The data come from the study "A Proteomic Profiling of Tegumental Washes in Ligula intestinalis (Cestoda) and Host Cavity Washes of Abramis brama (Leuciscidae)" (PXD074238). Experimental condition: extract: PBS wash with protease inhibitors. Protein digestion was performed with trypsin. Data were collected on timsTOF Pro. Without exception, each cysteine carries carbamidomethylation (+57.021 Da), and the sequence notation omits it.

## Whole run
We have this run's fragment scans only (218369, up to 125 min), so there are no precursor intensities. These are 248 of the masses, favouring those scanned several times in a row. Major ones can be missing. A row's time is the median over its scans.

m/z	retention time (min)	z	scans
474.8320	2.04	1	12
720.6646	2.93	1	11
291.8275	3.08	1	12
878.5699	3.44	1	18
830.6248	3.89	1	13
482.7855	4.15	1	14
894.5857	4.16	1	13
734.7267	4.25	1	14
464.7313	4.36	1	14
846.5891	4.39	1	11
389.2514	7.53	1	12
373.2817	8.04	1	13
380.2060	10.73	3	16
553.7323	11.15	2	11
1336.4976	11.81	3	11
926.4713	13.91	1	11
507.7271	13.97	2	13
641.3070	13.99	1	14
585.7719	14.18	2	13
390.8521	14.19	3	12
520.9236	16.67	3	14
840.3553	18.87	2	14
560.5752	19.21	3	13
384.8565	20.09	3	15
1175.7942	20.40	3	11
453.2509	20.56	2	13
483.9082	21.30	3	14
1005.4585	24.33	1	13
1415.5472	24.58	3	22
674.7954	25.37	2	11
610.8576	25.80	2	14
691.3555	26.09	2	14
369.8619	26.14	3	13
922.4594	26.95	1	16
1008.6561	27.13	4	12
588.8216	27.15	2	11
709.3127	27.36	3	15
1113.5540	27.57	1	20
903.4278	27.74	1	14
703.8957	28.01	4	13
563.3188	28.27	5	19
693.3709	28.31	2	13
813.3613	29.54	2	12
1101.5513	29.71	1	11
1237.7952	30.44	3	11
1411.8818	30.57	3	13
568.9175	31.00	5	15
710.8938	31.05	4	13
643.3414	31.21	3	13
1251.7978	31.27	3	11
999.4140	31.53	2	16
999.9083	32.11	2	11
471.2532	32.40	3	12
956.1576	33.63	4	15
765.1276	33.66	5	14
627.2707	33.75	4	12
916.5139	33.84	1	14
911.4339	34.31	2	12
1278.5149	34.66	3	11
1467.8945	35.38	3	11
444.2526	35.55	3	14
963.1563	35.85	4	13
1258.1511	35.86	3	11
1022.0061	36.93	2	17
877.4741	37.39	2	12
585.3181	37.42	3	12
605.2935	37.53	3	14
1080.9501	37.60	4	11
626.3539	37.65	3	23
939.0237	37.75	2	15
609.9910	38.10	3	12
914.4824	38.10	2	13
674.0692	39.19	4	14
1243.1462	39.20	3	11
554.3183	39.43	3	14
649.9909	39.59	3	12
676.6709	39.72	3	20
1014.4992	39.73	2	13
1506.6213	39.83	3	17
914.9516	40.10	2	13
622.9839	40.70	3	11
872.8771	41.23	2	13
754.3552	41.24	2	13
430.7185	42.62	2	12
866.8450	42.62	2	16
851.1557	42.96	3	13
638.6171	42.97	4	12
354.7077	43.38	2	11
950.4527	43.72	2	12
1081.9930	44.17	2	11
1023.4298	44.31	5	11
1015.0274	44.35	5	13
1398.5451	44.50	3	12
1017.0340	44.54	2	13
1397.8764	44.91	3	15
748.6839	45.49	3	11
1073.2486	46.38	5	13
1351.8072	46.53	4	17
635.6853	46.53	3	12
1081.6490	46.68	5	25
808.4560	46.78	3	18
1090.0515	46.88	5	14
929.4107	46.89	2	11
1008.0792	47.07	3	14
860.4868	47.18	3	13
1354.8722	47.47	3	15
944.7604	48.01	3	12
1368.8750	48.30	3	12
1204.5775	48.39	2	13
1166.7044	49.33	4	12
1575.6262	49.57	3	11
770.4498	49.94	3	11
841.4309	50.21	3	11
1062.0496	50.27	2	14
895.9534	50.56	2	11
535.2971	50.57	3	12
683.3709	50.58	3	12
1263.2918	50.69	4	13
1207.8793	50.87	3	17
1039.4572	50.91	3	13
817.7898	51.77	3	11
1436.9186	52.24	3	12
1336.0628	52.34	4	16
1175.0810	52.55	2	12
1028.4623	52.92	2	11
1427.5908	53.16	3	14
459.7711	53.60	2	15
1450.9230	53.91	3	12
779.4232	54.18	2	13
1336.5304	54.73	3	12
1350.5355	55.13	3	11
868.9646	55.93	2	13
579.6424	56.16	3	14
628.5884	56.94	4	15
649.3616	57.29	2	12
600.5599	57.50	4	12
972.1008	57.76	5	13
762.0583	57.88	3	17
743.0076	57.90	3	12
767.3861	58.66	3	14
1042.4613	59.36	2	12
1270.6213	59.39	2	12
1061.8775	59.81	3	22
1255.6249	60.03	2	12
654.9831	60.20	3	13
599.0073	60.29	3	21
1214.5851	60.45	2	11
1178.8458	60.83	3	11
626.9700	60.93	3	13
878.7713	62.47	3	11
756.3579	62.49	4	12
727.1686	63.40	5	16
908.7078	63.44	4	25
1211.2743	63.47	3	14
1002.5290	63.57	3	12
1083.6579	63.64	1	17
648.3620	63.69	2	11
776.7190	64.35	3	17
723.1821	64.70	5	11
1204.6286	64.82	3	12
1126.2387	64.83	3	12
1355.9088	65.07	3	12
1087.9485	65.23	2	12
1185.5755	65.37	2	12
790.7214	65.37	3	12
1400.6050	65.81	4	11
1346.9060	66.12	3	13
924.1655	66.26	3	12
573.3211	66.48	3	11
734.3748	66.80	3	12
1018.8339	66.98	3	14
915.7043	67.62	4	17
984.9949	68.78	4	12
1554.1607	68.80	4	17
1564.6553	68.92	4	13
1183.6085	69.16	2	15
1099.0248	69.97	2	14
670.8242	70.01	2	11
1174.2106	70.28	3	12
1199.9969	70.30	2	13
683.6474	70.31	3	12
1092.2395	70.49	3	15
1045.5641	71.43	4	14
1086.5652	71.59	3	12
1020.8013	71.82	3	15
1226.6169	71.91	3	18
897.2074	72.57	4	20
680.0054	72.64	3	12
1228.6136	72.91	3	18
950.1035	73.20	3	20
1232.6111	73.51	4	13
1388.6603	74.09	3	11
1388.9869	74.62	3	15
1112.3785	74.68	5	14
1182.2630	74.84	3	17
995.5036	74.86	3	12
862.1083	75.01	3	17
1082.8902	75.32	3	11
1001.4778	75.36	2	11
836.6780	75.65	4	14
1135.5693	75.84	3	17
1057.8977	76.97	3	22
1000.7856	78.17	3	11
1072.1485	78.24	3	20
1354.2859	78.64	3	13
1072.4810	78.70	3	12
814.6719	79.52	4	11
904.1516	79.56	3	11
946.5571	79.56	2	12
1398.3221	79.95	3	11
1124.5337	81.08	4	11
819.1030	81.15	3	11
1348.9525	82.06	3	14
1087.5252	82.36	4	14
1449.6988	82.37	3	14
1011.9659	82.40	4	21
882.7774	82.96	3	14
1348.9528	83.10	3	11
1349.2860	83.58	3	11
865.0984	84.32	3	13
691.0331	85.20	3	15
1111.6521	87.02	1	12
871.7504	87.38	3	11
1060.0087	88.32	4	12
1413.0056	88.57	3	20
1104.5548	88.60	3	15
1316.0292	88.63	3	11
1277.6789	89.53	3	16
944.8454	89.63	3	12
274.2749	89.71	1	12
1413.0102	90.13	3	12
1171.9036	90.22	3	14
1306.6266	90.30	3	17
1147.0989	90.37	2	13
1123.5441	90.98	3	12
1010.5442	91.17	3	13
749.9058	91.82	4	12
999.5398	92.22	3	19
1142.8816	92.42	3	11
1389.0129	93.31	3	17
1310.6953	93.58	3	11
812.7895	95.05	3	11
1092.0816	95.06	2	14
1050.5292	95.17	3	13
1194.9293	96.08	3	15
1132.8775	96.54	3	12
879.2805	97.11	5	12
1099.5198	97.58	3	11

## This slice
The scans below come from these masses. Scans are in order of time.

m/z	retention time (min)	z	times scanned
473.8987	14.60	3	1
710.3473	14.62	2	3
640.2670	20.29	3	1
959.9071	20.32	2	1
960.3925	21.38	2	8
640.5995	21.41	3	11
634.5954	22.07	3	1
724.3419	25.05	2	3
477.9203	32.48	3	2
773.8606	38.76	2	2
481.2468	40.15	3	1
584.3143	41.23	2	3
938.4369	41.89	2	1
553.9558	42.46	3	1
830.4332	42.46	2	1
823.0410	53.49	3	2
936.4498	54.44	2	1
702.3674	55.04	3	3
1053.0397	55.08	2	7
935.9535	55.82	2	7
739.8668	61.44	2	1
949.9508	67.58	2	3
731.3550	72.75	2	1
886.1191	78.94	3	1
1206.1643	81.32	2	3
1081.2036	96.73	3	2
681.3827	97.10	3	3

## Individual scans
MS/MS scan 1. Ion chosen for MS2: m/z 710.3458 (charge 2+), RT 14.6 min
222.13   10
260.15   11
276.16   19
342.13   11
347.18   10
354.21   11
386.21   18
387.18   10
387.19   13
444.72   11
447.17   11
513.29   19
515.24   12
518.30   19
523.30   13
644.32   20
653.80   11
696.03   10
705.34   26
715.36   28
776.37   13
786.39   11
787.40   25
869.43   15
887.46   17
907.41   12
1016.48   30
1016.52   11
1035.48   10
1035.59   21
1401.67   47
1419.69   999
Assigned peaks: 276.16 = y2, 705.34 = y6, 776.37 = y7, 907.41 = y8, 1035.48 = y9, 653.80 = y11^2, 513.29 = b4, 644.32 = b5, 715.36 = b6, 786.39 = b7, 887.46 = b8, 1016.48 = b9, 386.21 = y3-H2O, 387.19 = y3-NH3, 515.24 = y4-H2O, 869.43 = b8-H2O, 1419.69 = p
Best candidate: IRDQMAATEQEK (0.99)

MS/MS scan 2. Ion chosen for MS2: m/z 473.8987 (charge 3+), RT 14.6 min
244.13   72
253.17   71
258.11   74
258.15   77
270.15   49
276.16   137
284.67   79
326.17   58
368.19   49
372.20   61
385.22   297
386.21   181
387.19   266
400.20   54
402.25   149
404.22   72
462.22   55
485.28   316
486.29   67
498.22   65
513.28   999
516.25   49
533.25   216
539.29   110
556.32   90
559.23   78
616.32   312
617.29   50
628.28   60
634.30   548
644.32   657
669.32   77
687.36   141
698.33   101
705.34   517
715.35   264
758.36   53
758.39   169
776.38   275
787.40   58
The same neutral mass as scan 1, in a different charge state and at about the same time. Shared peaks include that scan's b4, b5, b6, y2, y6 and y7.
Assigned peaks: 276.16 = y2, 404.22 = y3, 533.25 = y4, 634.30 = y5, 705.34 = y6, 776.38 = y7, 385.22 = b3, 513.28 = b4, 644.32 = b5, 715.35 = b6, 258.15 = y2-H2O, 387.19 = y3-NH3, 758.36 = y7-H2O, 253.17 = b2-NH3, 368.19 = b3-NH3, 698.33 = b6-NH3, 628.28 = b11-H2O^2, 485.28 = a4, 616.32 = a5, 687.36 = a6
Best candidate: IRDQMAATEQEK (0.99)

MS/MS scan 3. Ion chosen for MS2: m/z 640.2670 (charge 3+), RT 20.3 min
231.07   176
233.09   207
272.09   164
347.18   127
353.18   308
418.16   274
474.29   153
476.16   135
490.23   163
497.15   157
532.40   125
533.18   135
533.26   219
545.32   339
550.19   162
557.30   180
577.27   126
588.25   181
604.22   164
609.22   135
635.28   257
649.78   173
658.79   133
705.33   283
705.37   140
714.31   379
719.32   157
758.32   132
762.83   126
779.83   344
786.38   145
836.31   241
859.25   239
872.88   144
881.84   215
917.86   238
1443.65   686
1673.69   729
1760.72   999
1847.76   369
Assigned peaks: 545.32 = y5, 705.33 = y6, 353.18 = y6^2, 533.26 = y9^2, 1443.65 = y12, 779.83 = y13^2, 1673.69 = y14, 1760.72 = y15, 1847.76 = y16, 476.16 = b5, 604.22 = b6, 649.78 = y11-NH3^2, 836.31 = b8-H2O
Best candidate: ASSDDQYSSCLCANGRK (0.99)

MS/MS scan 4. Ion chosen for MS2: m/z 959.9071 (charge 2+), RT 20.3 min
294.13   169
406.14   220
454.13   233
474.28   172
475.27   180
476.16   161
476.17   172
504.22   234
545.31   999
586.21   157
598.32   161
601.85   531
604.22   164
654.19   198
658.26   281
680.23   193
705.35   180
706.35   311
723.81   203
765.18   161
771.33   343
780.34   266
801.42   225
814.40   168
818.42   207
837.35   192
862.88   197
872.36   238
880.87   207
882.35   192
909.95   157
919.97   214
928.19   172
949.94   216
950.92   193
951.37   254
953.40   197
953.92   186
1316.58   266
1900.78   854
Same neutral mass as scan 3, at another charge and at about the same time. Shared peaks include scan 3's b5, b6, y5 and y6.
Assigned peaks: 474.28 = y4, 545.31 = y5, 705.35 = y6, 818.42 = y7, 837.35 = y14^2, 880.87 = y15^2, 476.16 = b5, 604.22 = b6, 801.42 = y7-NH3, 771.33 = y13-NH3^2, 872.36 = y15-NH3^2, 586.21 = b6-H2O, 950.92 = p-H2O^2
Best candidate: ASSDDQYSSCLCANGRK (0.99)

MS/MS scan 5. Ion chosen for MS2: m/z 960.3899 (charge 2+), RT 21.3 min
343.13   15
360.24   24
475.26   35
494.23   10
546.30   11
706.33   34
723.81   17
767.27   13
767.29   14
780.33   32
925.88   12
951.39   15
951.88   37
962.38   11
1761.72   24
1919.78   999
Relative to scan 3, the neutral mass is about 0.99 Da heavier. Shifted by that mass, divided by the ion's charge: scan 3's y5 to 546.30, y6 to 706.33, y13^2 to 780.33, y15 to 1761.72.
Assigned peaks: 360.24 = y3, 475.26 = y4, 546.30 = y5, 706.33 = y6, 780.33 = y13^2, 1761.72 = y15, 767.29 = b7, 343.13 = b4-H2O, 951.39 = p-H2O^2, 951.88 = p-NH3^2, 1919.78 = p
Best candidate: ASSDDQYSSCLCAN(+0.98)GRK (0.90)

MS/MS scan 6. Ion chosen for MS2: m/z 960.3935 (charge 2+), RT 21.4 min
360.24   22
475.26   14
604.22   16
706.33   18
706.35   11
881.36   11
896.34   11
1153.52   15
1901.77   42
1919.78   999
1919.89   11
The same precursor as scan 5 and at about the same time. Shared peaks include that scan's y3, y4 and y6.
Assigned peaks: 360.24 = y3, 475.26 = y4, 706.33 = y6, 1153.52 = y10, 881.36 = y15^2, 604.22 = b6, 1919.78 = p
Best candidate: ASSDDQYSSCLCAN(+0.98)GRK (0.90)

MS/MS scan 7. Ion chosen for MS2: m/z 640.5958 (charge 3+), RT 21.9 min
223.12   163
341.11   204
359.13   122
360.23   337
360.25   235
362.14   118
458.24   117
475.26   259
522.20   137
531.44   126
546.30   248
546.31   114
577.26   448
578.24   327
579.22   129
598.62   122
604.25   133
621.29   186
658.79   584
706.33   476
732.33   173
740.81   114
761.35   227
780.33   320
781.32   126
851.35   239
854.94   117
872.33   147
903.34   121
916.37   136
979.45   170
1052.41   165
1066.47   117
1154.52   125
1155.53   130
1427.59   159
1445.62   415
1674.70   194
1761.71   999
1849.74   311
Same neutral mass as scan 5, at another charge. Shared peaks include scan 5's y3, y4, y5, y6, y13^2 and y15.
Assigned peaks: 360.23 = y3, 475.26 = y4, 546.30 = y5, 706.33 = y6, 979.45 = y8, 1066.47 = y9, 577.26 = y10^2, 658.79 = y11^2, 780.33 = y13^2, 1674.70 = y14, 1761.71 = y15, 458.24 = y4-NH3, 1427.59 = y12-NH3, 916.37 = y16-NH3^2
Best candidate: ASSDDQYSSCLCAN(+0.98)GRK (0.99)

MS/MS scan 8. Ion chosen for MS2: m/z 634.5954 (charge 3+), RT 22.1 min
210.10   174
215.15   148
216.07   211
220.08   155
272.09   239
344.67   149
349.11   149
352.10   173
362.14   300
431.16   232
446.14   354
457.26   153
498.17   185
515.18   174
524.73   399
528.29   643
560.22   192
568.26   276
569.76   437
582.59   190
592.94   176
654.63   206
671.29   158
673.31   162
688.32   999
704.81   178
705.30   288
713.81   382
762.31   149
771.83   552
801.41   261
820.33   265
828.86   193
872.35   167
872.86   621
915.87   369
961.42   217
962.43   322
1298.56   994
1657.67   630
Against scan 7, the neutral mass is about 18.00 Da lighter. Moved by the same mass, divided by the ion's charge: scan 7's y5 to 528.29, y6 to 688.32, y10^2 to 568.26.
Assigned peaks: 528.29 = y5, 688.32 = y6, 344.67 = y6^2, 801.41 = y7, 961.42 = y8, 524.73 = y9^2, 568.26 = y10^2, 1298.56 = y11, 713.81 = y12^2, 872.35 = y15^2, 915.87 = y16^2, 671.29 = y6-NH3, 704.81 = y12-H2O^2, 705.30 = y12-NH3^2, 762.31 = y13-H2O^2, 820.33 = y14-NH3^2, 498.17 = YSSC internal
Best candidate: ASSDDQYSSCLCAN(-17.03)GRK (0.70)

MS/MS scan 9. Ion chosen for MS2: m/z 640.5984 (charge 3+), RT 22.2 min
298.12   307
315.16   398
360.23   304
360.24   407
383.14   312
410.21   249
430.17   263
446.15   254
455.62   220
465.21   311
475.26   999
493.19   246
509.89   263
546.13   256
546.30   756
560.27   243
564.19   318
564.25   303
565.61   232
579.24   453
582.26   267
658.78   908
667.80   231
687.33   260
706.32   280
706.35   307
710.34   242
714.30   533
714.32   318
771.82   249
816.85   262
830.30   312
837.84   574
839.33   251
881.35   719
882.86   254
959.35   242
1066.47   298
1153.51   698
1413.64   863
Same neutral mass as scan 6, in a different charge state. Shared peaks include that scan's y3, y4, y6, y10 and y15^2.
Assigned peaks: 360.24 = y3, 475.26 = y4, 546.30 = y5, 706.32 = y6, 410.21 = y7^2, 1066.47 = y9, 1153.51 = y10, 658.78 = y11^2, 837.84 = y14^2, 881.35 = y15^2, 714.30 = y12-NH3^2, 771.82 = y13-NH3^2, 446.15 = SDDQ internal
Best candidate: ASSDDQYSSCLCAN(+0.98)GRK (0.98)

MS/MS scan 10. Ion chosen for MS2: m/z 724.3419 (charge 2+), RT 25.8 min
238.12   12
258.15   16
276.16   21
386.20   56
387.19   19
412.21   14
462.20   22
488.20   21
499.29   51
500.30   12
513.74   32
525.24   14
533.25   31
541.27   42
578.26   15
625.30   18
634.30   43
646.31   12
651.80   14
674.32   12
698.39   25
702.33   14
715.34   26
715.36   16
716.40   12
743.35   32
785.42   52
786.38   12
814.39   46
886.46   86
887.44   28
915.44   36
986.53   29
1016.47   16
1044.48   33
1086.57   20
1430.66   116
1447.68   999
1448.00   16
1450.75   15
Against scan 1, the neutral mass is about 27.99 Da heavier. Recurring here: scan 1's y2. Moved by the same mass: that scan's b4 to 541.27, b6 to 743.35, b7 to 814.39, b8 to 915.44, b9 to 1044.48.
Assigned peaks: 276.16 = y2, 533.25 = y4, 634.30 = y5, 541.27 = b4, 743.35 = b6, 814.39 = b7, 915.44 = b8, 1044.48 = b9, 258.15 = y2-H2O, 386.20 = y3-H2O, 387.19 = y3-NH3, 513.74 = b9-H2O^2, 578.26 = b10-NH3^2, 887.44 = a8, 715.34 = p-H2O^2, 1447.68 = p, 488.20 = TEQE internal
Best candidate: (+27.99)-IRDQMAATEQEK (0.80)

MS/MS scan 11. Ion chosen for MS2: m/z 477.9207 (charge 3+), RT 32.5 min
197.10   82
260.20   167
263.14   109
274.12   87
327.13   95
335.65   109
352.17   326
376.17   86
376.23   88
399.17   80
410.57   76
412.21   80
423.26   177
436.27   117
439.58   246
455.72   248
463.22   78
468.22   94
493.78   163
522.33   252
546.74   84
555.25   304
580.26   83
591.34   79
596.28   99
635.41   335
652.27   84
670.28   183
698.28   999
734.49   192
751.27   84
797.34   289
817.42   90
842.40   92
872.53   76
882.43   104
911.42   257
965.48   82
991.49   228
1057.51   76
Assigned peaks: 260.20 = y2, 423.26 = y3, 522.33 = y4, 635.41 = y5, 734.49 = y6, 436.27 = y7^2, 493.78 = y8^2, 410.57 = y10^3, 439.58 = y11^3, 698.28 = b6, 797.34 = b7, 399.17 = b7^2, 455.72 = b8^2, 991.49 = b9-H2O, 263.14 = VY internal
Best candidate: DSKDDHVIVYLK (0.50); alternatively DSKDDHVLVYLK (0.50)

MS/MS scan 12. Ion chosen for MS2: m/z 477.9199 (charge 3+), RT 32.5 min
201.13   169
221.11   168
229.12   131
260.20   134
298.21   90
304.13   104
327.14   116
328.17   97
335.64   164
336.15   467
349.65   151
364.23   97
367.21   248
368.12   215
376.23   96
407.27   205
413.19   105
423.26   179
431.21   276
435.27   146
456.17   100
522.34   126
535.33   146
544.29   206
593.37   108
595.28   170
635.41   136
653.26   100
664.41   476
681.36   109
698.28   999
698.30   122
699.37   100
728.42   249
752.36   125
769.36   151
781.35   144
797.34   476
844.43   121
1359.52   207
Assigned peaks: 260.20 = y2, 423.26 = y3, 522.34 = y4, 635.41 = y5, 698.28 = b6, 797.34 = b7, 368.12 = DDH internal
Best candidate: DSKDDHVIVYLK (0.45); alternatively DSKDDHVLVYLK (0.45)

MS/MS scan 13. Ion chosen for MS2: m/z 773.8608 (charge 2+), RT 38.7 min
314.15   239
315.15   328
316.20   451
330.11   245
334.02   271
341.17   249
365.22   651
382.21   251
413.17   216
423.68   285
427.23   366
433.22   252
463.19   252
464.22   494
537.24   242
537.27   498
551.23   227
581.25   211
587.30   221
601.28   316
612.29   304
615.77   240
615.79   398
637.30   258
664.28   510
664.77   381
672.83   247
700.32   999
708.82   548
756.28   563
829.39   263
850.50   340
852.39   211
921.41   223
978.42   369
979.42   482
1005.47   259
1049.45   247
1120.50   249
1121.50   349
Assigned peaks: 365.22 = y3, 537.27 = y5, 700.32 = y6, 978.42 = y8, 1049.45 = y9, 1120.50 = y10, 427.23 = b4, 423.68 = y7-NH3^2, 615.77 = y11-H2O^2, 708.82 = y13-NH3^2, 829.39 = b8-H2O
Best candidate: LANQAADYYGDAFK (0.90)

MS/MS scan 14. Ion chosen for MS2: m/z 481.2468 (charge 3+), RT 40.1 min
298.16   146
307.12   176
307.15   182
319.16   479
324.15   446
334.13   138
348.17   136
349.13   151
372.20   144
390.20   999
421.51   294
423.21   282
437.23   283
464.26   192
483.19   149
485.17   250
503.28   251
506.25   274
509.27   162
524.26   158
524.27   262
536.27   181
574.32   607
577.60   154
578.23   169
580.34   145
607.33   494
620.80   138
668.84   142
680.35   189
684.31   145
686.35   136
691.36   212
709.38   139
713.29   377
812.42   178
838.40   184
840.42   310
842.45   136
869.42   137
Assigned peaks: 319.16 = y3, 390.20 = y4, 503.28 = y5, 574.32 = y6, 536.27 = y10^2, 607.33 = b5, 620.80 = y11-NH3^2, 423.21 = WHV internal, 437.23 = LWH internal, 524.26 = WHVT internal
Best candidate: ALWHVTCAIADGK (0.95)

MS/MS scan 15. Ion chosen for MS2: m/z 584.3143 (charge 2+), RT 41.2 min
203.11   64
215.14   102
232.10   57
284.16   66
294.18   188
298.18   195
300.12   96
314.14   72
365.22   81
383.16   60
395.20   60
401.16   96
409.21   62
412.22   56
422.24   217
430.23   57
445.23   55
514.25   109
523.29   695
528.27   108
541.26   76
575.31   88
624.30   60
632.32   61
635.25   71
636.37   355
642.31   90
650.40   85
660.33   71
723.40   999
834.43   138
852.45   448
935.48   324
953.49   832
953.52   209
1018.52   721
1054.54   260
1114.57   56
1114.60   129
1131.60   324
Assigned peaks: 294.18 = y2, 365.22 = y3, 422.24 = y4, 523.29 = y5, 636.37 = y6, 723.40 = y7, 852.45 = y8, 953.49 = y9, 1054.54 = y10, 215.14 = b2, 445.23 = b4, 834.43 = y8-H2O, 935.48 = y9-H2O, 298.18 = b3-H2O, 514.25 = b5-H2O, 575.31 = p-H2O^2
Best candidate: LTTESLTGAFK (0.99)

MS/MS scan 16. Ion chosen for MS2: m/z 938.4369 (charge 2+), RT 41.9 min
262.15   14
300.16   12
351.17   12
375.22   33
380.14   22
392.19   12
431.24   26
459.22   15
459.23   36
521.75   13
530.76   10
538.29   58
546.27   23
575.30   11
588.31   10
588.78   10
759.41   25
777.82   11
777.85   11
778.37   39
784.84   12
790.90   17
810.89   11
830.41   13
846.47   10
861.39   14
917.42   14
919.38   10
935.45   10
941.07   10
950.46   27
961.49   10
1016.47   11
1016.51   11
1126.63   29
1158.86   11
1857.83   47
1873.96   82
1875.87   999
Assigned peaks: 375.22 = y3, 538.29 = y4, 917.42 = y7, 1016.51 = y8, 777.85 = y14^2, 459.23 = b4, 546.27 = b5, 530.76 = b11^2, 521.75 = b11-H2O^2, 431.24 = a4, 1875.87 = p
Best candidate: (-17.03)-QPIHSGGAEVTDYYIDK (0.90)

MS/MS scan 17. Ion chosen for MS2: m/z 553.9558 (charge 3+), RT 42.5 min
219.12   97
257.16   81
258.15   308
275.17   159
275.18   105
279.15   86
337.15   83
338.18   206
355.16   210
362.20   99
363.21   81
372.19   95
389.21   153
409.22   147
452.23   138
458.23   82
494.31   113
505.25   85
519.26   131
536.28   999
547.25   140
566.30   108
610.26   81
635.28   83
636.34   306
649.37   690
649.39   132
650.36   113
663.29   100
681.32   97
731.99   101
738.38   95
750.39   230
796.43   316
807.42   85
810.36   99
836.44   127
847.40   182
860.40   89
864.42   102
Assigned peaks: 275.18 = y2, 389.21 = y3, 536.28 = y4, 649.37 = y5, 796.43 = y6, 738.38 = y12^2, 409.22 = b4, 636.34 = b6, 750.39 = b7, 864.42 = b8, 258.15 = y2-NH3, 372.19 = y3-NH3, 519.26 = y4-NH3, 847.40 = b8-NH3, 836.44 = a8, 338.18 = ISH internal, 452.23 = SHLN internal
Best candidate: AISHLNNNFLFNQK (0.99)

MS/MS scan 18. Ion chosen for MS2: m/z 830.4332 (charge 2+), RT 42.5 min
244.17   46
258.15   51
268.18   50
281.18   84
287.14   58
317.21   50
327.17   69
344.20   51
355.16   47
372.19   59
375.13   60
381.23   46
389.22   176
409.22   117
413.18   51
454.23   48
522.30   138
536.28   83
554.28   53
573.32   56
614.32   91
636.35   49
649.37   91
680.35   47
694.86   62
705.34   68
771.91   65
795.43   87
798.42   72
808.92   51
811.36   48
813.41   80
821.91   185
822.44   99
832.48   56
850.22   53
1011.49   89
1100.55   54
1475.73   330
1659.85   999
The same neutral mass as scan 17, in a different charge state and at about the same time. Recurring here: that scan's b4, b6, y3, y4 and y5.
Assigned peaks: 389.22 = y3, 536.28 = y4, 649.37 = y5, 694.86 = y11^2, 1475.73 = y12, 409.22 = b4, 522.30 = b5, 636.35 = b6, 1011.49 = b9, 372.19 = y3-NH3, 554.28 = b10-NH3^2, 244.17 = a3, 381.23 = a4, 821.91 = p-NH3^2, 1659.85 = p
Best candidate: AISHLNNNFLFNQK (0.99)

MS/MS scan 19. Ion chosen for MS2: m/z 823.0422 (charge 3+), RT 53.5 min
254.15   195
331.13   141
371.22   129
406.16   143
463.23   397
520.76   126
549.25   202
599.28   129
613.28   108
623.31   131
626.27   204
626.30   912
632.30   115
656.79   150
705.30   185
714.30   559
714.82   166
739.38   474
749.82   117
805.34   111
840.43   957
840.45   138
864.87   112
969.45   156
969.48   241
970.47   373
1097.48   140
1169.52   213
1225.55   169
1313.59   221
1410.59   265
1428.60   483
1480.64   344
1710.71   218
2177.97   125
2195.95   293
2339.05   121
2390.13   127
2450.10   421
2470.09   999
Assigned peaks: no assignments
Best candidate: none found

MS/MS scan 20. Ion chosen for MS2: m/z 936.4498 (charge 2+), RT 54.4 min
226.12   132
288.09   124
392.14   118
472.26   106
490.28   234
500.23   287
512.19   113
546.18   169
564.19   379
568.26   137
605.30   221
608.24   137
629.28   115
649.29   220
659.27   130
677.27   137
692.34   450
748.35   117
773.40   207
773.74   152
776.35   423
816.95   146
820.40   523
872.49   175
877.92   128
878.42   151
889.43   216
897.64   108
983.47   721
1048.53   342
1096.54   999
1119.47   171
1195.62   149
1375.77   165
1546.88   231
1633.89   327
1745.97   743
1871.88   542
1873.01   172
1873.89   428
Assigned peaks: 983.47 = y8, 1096.54 = y9, 1195.62 = y10, 392.14 = b3, 564.19 = b5, 677.27 = b6, 776.35 = b7, 889.43 = b8, 546.18 = b5-H2O, 659.27 = b6-H2O, 748.35 = a7, 1871.88 = p
Best candidate: FEDGDLVLFQSN(+0.98)AM(+15.99)LR (0.50); alternatively FEDGDLVLFQ(+0.98)SNAM(+15.99)LR (0.25)

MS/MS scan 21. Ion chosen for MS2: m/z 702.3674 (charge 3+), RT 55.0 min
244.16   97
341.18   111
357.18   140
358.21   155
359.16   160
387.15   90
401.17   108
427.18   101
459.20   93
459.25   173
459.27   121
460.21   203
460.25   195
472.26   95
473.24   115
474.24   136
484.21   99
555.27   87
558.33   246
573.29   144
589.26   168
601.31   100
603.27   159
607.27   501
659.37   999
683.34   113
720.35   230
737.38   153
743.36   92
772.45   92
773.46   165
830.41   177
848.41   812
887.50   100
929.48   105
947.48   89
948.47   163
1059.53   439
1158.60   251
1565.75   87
Assigned peaks: 244.16 = y2, 358.21 = y3, 459.25 = y4, 558.33 = y5, 659.37 = y6, 772.45 = y7, 1059.53 = y10, 1158.60 = y11, 607.27 = b6, 720.35 = b7, 848.41 = b8, 947.48 = b9, 341.18 = y3-NH3, 474.24 = b5-H2O, 589.26 = b6-H2O, 830.41 = b8-H2O, 929.48 = b9-H2O, 357.18 = DIQ internal, 387.15 = VGDD internal, 401.17 = GDDL internal
Best candidate: FTGSVDIQVVGDDLTVTNPK (0.99)

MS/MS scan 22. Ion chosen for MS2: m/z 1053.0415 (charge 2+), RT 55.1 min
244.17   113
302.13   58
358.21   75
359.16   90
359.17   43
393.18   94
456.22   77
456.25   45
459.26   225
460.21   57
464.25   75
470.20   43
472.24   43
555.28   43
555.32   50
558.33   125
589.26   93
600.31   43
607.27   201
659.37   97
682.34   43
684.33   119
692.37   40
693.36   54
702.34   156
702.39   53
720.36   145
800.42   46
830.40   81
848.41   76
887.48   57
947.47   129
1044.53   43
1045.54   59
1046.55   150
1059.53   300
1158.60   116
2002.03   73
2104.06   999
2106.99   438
The same neutral mass as scan 21, at another charge and at about the same time. Recurring here: that scan's b9, y2, y3, y4, y5, y6, y10 and y11.
Assigned peaks: 244.17 = y2, 358.21 = y3, 459.26 = y4, 558.33 = y5, 659.37 = y6, 887.48 = y8, 1059.53 = y10, 1158.60 = y11, 693.36 = y13^2, 393.18 = b4, 607.27 = b6, 720.36 = b7, 848.41 = b8, 947.47 = b9, 1046.55 = b10, 589.26 = b6-H2O, 702.34 = b7-H2O, 830.40 = b8-H2O, 1044.53 = p-NH3^2, 302.13 = SVD internal, 359.16 = GSVD internal, 456.25 = VDIQ internal
Best candidate: FTGSVDIQVVGDDLTVTNPK (0.99)

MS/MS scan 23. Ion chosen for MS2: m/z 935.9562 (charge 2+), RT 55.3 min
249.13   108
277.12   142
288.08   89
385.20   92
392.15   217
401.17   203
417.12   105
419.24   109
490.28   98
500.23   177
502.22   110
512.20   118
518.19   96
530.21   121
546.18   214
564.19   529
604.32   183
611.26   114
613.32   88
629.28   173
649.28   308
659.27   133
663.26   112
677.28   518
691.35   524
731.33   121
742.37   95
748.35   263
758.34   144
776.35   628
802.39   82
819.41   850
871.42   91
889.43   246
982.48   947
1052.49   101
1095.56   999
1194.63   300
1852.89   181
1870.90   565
Assigned peaks: 982.48 = y8, 1095.56 = y9, 1194.63 = y10, 277.12 = b2, 392.15 = b3, 564.19 = b5, 677.28 = b6, 776.35 = b7, 889.43 = b8, 546.18 = b5-H2O, 659.27 = b6-H2O, 758.34 = b7-H2O, 871.42 = b8-H2O, 249.13 = a2, 649.28 = a6, 748.35 = a7, 1870.90 = p, 288.08 = DGD internal, 385.20 = GDLV internal, 401.17 = DGDL internal, 417.12 = EDGD internal
Best candidate: FEDGDLVLFQSNAM(+15.99)LR (0.90)

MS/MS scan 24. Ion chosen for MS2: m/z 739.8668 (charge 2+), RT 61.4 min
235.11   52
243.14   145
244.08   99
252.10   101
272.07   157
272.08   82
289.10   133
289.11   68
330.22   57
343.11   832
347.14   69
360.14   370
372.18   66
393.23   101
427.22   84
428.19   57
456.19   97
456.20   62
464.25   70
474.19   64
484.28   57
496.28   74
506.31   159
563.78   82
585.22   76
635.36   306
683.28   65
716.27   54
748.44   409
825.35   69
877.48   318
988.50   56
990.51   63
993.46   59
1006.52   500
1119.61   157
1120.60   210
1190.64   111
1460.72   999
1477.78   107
Assigned peaks: 393.23 = y3, 506.31 = y4, 635.36 = y5, 748.44 = y6, 877.48 = y7, 1006.52 = y8, 1119.61 = y9, 1190.64 = y10, 289.10 = b2, 360.14 = b3, 988.50 = y8-H2O, 272.07 = b2-NH3, 343.11 = b3-NH3, 456.19 = b4-NH3, 585.22 = b5-NH3, 1120.60 = y9 isotope
Best candidate: QCALEELEIFAR (0.99)

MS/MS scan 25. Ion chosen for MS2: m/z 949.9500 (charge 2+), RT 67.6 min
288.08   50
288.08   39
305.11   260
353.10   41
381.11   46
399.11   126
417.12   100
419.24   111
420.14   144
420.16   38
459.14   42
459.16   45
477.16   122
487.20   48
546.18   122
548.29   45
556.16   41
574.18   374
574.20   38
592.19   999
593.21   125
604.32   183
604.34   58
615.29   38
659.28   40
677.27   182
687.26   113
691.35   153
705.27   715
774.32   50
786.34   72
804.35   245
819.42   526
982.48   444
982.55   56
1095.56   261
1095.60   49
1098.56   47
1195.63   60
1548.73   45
Assigned peaks: 982.48 = y8, 1095.56 = y9, 548.29 = y9^2, 305.11 = b2, 420.14 = b3, 477.16 = b4, 592.19 = b5, 705.27 = b6, 804.35 = b7, 459.16 = b4-H2O, 574.18 = b5-H2O, 687.26 = b6-H2O, 786.34 = b7-H2O, 288.08 = DGD internal, 417.12 = EDGD internal
Best candidate: (+27.99)-FEDGDLVLFQSNAM(+15.99)LR (0.40)

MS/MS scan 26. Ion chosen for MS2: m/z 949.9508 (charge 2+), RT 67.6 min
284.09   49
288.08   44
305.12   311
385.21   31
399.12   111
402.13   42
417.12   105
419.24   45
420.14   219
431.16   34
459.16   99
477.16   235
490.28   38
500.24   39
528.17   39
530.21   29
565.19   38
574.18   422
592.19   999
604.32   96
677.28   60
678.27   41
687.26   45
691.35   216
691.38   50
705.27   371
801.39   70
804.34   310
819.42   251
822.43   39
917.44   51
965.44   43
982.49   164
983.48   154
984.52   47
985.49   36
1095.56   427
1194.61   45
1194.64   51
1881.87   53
Assigned peaks: 982.49 = y8, 1095.56 = y9, 1194.64 = y10, 305.12 = b2, 420.14 = b3, 477.16 = b4, 592.19 = b5, 705.27 = b6, 804.34 = b7, 917.44 = b8, 965.44 = y8-NH3, 402.13 = b3-H2O, 574.18 = b5-H2O, 687.26 = b6-H2O, 677.28 = a6, 288.08 = DGD internal, 385.21 = GDLV internal, 417.12 = EDGD internal
Best candidate: (+27.99)-FEDGDLVLFQSNAM(+15.99)LR (0.40)

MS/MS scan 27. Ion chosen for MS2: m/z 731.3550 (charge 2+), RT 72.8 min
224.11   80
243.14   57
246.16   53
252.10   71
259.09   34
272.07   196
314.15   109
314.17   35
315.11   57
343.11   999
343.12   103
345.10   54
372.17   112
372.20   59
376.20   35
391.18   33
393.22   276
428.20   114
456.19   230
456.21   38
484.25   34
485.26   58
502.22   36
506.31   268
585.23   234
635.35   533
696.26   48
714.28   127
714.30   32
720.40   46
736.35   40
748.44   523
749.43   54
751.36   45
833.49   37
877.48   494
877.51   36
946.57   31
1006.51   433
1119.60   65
Relative to scan 24, this peptide measures about 17.02 Da lighter. The peaks in common include scan 24's y3, y4, y5, y6, y7, y8 and y9. Shifted by that mass: that scan's b2 to 272.07, b3 to 343.11.
Assigned peaks: 246.16 = y2, 393.22 = y3, 506.31 = y4, 635.35 = y5, 748.44 = y6, 877.48 = y7, 1006.51 = y8, 1119.60 = y9, 272.07 = b2, 343.11 = b3, 456.19 = b4, 585.23 = b5, 714.28 = b6, 376.20 = y3-NH3, 696.26 = b6-H2O, 315.11 = a3, 314.17 = ALE internal, 485.26 = LEEL internal
Best candidate: (-17.03)-QCALEELEIFAR (0.99)

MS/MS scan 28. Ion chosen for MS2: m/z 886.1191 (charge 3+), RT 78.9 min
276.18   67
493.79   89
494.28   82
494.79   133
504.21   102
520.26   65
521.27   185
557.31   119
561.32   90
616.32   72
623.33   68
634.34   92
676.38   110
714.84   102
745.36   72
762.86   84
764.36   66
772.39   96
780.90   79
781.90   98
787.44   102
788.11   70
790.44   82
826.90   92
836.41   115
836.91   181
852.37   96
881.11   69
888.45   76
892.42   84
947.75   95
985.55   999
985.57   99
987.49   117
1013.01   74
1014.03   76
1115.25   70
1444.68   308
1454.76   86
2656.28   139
Assigned peaks: 561.32 = y4, 985.55 = y8, 557.31 = y9^2, 520.26 = b4, 1444.68 = b12, 772.39 = b13^2, 836.41 = b14^2, 616.32 = b5-NH3, 836.91 = b14^2 isotope
Best candidate: IFMQLFPHEVSDVQPVLDLLCR (0.60)

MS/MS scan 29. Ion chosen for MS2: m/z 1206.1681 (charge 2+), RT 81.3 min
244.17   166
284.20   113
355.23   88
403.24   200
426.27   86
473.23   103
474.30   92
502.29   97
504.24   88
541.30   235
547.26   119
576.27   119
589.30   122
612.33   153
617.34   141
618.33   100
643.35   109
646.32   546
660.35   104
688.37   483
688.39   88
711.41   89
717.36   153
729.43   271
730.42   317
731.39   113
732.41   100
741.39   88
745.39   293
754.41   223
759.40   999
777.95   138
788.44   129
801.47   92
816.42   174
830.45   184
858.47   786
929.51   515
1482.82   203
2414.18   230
Assigned peaks: 244.17 = y2, 729.43 = y7, 1482.82 = y14, 284.20 = b3, 502.29 = b5, 617.34 = b6, 688.37 = b7, 759.40 = b8, 858.47 = b9, 929.51 = b10, 741.39 = b8-H2O
Best candidate: IVAFADAAVAPIDFPIAPAFAVPK (0.90)

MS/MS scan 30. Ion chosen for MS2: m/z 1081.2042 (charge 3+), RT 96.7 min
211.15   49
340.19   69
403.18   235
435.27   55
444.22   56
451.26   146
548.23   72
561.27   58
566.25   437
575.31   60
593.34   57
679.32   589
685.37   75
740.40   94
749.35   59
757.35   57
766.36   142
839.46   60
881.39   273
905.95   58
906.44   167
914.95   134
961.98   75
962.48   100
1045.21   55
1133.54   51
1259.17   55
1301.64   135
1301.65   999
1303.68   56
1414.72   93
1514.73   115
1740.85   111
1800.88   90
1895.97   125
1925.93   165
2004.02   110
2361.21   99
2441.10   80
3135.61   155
Assigned peaks: 451.26 = y3, 685.37 = y5, 962.48 = y7, 1301.65 = y10, 1414.72 = y11, 2004.02 = y16, 2361.21 = y19, 403.18 = b4, 566.25 = b5, 679.32 = b6, 766.36 = b7, 881.39 = b8, 1740.85 = b15, 548.23 = b5-H2O
Best candidate: SSDLYLSDPFLQFLNSLPLEYNYALYR (0.90)

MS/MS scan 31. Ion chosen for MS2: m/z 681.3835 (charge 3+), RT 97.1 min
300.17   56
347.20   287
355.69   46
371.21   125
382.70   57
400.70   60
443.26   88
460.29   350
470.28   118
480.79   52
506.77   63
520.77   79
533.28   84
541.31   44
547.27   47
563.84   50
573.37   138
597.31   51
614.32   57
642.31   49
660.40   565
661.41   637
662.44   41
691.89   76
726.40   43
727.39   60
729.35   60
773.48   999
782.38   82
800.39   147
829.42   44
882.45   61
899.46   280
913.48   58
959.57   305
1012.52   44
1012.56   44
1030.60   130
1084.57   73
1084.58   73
Assigned peaks: 347.20 = y3, 460.29 = y4, 573.37 = y5, 660.40 = y6, 773.48 = y7, 959.57 = y8, 1030.60 = y9, 729.35 = b6, 800.39 = b7, 400.70 = b7^2, 899.46 = b8, 1012.56 = b9, 506.77 = b9^2, 443.26 = y4-NH3, 782.38 = b7-H2O, 533.28 = b10-H2O^2, 726.40 = b13-H2O^2, 300.17 = LW internal, 371.21 = LWA internal, 470.28 = LWAV internal
Best candidate: EKDGLWAVLAWLSILATR (0.99)

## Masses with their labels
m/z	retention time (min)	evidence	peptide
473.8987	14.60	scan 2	IRDQMAATEQEK
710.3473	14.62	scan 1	IRDQMAATEQEK
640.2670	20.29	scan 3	ASSDDQYSSCLCANGRK
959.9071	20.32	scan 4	ASSDDQYSSCLCANGRK
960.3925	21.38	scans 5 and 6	ASSDDQYSSCLCAN(+0.98)GRK
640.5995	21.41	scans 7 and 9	ASSDDQYSSCLCAN(+0.98)GRK
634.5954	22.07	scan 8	ASSDDQYSSCLCAN(-17.03)GRK (uncertain)
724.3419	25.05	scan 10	(+27.99)-IRDQMAATEQEK (uncertain)
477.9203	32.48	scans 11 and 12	DSKDDHVIVYLK (I or L uncertain)
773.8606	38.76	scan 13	LANQAADYYGDAFK
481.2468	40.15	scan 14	ALWHVTCAIADGK
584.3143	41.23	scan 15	LTTESLTGAFK
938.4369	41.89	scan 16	(-17.03)-QPIHSGGAEVTDYYIDK
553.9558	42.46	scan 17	AISHLNNNFLFNQK
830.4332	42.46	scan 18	AISHLNNNFLFNQK
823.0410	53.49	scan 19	no label
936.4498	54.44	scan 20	FEDGDLVLFQSN(+0.98)AM(+15.99)LR (uncertain)
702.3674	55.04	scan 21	FTGSVDIQVVGDDLTVTNPK
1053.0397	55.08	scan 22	FTGSVDIQVVGDDLTVTNPK
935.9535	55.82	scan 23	FEDGDLVLFQSNAM(+15.99)LR
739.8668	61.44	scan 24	QCALEELEIFAR
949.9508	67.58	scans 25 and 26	(+27.99)-FEDGDLVLFQSNAM(+15.99)LR (only a guess)
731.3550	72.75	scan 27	(-17.03)-QCALEELEIFAR
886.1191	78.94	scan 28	IFMQLFPHEVSDVQPVLDLLCR (uncertain)
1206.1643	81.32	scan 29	IVAFADAAVAPIDFPIAPAFAVPK
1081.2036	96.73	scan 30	SSDLYLSDPFLQFLNSLPLEYNYALYR
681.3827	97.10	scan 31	EKDGLWAVLAWLSILATR